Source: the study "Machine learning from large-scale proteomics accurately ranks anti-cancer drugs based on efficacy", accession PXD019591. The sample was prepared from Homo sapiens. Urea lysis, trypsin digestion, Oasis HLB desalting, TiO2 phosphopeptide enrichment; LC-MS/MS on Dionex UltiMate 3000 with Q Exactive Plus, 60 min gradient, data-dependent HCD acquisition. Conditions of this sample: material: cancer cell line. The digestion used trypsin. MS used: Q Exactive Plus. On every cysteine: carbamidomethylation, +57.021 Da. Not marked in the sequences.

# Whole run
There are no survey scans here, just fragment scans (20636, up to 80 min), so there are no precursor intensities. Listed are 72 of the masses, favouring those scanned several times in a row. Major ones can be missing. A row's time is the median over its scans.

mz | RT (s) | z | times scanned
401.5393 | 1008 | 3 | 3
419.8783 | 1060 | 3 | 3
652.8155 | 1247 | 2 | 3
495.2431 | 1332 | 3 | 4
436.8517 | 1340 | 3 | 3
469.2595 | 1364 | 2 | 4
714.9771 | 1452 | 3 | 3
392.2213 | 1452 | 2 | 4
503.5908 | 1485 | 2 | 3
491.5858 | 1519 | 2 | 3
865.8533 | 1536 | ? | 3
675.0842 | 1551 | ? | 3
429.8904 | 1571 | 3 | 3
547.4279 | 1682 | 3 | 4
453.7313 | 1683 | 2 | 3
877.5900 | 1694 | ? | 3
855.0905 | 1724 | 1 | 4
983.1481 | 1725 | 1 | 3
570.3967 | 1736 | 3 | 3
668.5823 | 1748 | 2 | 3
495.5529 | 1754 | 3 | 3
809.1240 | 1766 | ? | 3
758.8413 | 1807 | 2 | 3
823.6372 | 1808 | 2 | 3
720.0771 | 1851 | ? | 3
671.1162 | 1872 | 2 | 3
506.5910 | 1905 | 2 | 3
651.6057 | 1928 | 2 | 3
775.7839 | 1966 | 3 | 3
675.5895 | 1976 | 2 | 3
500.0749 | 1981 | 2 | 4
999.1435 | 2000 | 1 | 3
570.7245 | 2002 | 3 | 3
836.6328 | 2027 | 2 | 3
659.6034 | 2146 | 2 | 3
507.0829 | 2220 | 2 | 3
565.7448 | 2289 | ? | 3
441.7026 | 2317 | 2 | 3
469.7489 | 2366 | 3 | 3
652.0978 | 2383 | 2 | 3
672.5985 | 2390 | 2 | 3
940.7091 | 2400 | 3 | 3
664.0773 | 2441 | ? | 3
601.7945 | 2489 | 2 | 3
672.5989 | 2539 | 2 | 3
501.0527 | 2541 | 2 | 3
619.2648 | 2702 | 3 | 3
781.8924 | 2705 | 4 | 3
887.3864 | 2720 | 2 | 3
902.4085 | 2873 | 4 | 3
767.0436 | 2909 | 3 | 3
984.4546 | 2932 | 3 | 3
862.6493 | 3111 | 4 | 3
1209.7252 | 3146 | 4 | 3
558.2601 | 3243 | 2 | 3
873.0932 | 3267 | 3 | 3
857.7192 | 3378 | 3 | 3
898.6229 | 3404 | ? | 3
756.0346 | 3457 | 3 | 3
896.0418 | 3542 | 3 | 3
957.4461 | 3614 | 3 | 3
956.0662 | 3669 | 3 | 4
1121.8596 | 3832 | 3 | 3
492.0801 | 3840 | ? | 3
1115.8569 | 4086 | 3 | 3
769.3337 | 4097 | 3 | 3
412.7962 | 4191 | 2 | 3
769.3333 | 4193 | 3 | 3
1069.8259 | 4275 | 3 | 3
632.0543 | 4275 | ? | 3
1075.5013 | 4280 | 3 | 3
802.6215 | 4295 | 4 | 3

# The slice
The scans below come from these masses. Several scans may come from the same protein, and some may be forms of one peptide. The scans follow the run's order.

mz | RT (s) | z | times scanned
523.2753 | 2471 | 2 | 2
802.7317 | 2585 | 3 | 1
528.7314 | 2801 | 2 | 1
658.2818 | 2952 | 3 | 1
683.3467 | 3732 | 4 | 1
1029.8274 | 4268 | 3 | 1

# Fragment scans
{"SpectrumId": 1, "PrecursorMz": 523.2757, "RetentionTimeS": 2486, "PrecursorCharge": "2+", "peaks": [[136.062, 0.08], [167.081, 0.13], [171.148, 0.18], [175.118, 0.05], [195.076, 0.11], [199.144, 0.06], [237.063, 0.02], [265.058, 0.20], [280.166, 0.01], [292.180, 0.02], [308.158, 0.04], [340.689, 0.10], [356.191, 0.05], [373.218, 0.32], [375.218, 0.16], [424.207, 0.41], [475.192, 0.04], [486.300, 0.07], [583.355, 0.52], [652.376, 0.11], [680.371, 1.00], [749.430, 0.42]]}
Assigned peaks: 175.12 = y1 +R | 373.22 = y3 +PT | 486.30 = y4 +L | 583.36 = y5 +P | 292.18 = y5(2+) | 424.21 = y7(2+) +PS[Phospho] | 199.14 = b2 +VV | 356.19 = y3-17 | 652.38 = y6-98 | 749.43 = y7-98 | 375.22 = y7-98(2+) | 171.15 = a2 | 237.06 = int PS[Phospho]-28 | 265.06 = int PS[Phospho] | 475.19 = int PS[Phospho]PL
Call: VVPS[Phospho]PLPTR (0.99)

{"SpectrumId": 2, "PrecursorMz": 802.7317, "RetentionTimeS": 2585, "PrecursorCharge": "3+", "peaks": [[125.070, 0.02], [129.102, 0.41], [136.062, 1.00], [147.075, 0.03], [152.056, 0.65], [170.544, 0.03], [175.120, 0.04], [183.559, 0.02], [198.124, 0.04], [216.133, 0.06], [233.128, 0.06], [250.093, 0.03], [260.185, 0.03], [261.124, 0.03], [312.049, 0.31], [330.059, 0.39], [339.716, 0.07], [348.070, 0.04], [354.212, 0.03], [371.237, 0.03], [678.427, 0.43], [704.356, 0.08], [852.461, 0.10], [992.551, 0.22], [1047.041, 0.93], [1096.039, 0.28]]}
Assigned peaks: 175.12 = y1 +R | 371.24 = y3 +PV | 678.43 = y6 +PPL | 339.72 = y6(2+) | 1096.04 = y19(2+) | 216.13 = b2 +SK | 354.21 = y3-17 | 852.46 = y16-98(2+) | 1047.04 = y19-98(2+) | 198.12 = b2-18
Call: SKPYEGSQRNST[Phospho]ELAPPLPVR (0.35) or SKPYEGSQRNS[Phospho]TELAPPLPVR (0.30) or SKPYEGS[Phospho]QRNSTELAPPLPVR (0.25)

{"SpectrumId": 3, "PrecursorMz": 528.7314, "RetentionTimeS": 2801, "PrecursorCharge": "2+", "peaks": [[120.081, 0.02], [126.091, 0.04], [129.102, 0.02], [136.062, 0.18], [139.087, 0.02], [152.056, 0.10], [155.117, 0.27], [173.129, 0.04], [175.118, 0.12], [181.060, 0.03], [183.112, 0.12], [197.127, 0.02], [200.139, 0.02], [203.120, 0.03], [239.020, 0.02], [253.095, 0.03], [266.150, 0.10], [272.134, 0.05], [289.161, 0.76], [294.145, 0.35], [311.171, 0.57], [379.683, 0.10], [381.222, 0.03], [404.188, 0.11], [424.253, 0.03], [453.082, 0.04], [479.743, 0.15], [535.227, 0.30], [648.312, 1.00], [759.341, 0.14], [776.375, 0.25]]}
Assigned peaks: 175.12 = y1 +R | 289.16 = y2 +N | 404.19 = y3 +D | 535.23 = y4 +M | 648.31 = y5 +L | 776.38 = y6 +Q | 272.13 = y2-17 | 759.34 = y6-17 | 379.68 = y6-18(2+) | 183.11 = b2-98 | 311.17 = b3-98 | 424.25 = b4-98 | 253.10 = a2 | 479.74 = parent-98(2+)
Call: S[Phospho]LQLMDNR (0.99)

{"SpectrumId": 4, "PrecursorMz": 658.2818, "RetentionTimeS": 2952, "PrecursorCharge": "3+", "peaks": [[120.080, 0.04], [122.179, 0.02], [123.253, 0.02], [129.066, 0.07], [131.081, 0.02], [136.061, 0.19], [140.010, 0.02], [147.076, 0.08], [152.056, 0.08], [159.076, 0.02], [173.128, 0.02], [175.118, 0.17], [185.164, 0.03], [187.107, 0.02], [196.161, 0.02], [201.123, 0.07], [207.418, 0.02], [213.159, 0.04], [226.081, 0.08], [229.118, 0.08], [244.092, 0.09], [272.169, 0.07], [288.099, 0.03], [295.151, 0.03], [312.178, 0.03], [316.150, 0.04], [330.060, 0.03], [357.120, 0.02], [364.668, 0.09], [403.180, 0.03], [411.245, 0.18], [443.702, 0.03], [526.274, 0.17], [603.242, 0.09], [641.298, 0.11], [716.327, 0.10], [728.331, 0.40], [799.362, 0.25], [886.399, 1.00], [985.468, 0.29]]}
Assigned peaks: 175.12 = y1 +R | 312.18 = y2 +H | 411.25 = y3 +V | 526.27 = y4 +D | 641.30 = y5 +D | 728.33 = y6 +S | 364.67 = y6(2+) | 799.36 = y7 +A | 886.40 = y8 +S | 443.70 = y8(2+) | 985.47 = y9 +V | 295.15 = y2-17 | 244.09 = b3-98 | 147.08 = a2 | 131.08 = int SA-28 | 159.08 = int SA | 173.13 = int SI-28 | 185.16 = int LV-28 | 187.11 = int VS | 201.12 = int SI | 213.16 = int LV | 229.12 = int ID | 316.15 = int SID | 403.18 = int SSID
Call: SSS[Phospho]MSSIDLVSASDDVHR (0.30) or SS[Phospho]SMSSIDLVSASDDVHR (0.25) or SSSMS[Phospho]SIDLVSASDDVHR (0.20) or SSSMSS[Phospho]IDLVSASDDVHR (0.15)

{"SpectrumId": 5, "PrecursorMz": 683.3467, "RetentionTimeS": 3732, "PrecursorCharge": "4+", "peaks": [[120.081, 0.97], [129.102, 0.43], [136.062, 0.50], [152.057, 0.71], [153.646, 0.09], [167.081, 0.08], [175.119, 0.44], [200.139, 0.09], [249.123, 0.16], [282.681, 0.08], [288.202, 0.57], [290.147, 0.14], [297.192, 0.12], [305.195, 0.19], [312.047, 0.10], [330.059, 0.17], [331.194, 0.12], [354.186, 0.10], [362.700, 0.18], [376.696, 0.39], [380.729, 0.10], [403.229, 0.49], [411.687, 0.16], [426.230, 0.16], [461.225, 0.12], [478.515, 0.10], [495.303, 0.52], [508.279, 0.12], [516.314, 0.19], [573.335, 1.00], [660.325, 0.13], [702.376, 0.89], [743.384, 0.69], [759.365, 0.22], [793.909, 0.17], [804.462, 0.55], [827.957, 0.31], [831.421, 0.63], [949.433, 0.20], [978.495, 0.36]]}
Assigned peaks: 175.12 = y1 +R | 290.15 = y2 +D | 403.23 = y3 +L | 516.31 = y4 +L | 573.34 = y5 +G | 702.38 = y6 +E | 831.42 = y7 +E | 978.50 = y8 +F | 743.38 = y13(2+) | 949.43 = b8 | 495.30 = b5-98 | 376.70 = b7-98(2+) | 426.23 = b8-98(2+) | 827.96 = b16-98(2+) | 129.10 = a2 | 200.14 = int AK | 297.19 = int PAK | 508.28 = int PPLAE | 120.08 = imm F
Call: VGRLS[Phospho]PCVPAKPPLAEFEEGLLDR (0.99)

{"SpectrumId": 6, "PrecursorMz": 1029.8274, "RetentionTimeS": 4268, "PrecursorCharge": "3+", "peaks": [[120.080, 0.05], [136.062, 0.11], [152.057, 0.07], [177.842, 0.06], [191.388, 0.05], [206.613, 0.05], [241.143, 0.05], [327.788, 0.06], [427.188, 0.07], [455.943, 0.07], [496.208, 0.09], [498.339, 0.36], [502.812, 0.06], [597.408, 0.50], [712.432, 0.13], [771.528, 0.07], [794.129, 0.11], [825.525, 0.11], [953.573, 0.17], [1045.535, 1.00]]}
Assigned peaks: 498.34 = y4 | 597.41 = y5 +V | 712.43 = y6 +D | 825.53 = y7 +L | 953.57 = y8 +Q | 1045.54 = y19(2+)
Call: VSSSS[Phospho]ELDLPSGDHCEAGLLQLDVPLLR (0.15) or VS[Phospho]SSSELDLPSGDHCEAGLLQLDVPLLR (0.15) or VSSS[Phospho]SELDLPSGDHCEAGLLQLDVPLLR (0.15) or VSS[Phospho]SSELDLPSGDHCEAGLLQLDVPLLR (0.15)

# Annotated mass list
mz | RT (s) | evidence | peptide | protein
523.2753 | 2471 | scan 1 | VVPS[Phospho]PLPTR | CARHSP1
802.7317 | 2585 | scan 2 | SKPYEGSQRNST[Phospho]ELAPPLPVR (site uncertain) | DOCK5
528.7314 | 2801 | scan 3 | S[Phospho]LQLMDNR | DOCK5
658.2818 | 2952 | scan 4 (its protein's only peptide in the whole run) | SSS[Phospho]MSSIDLVSASDDVHR (site uncertain) | CERT1 (rests on one peptide)
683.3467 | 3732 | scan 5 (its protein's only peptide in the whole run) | VGRLS[Phospho]PCVPAKPPLAEFEEGLLDR | NAB2 (rests on one peptide)
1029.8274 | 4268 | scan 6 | VSSSS[Phospho]ELDLPSGDHCEAGLLQLDVPLLR (only a guess) | MYO18A, if the peptide is right

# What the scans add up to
- Scans 2 and 3: 2 peptides of Dedicator of cytokinesis protein 5 (DOCK5, Q9H7D0). These scans cover residues 1766-1773 and 1824-1844 of its 1870 residues.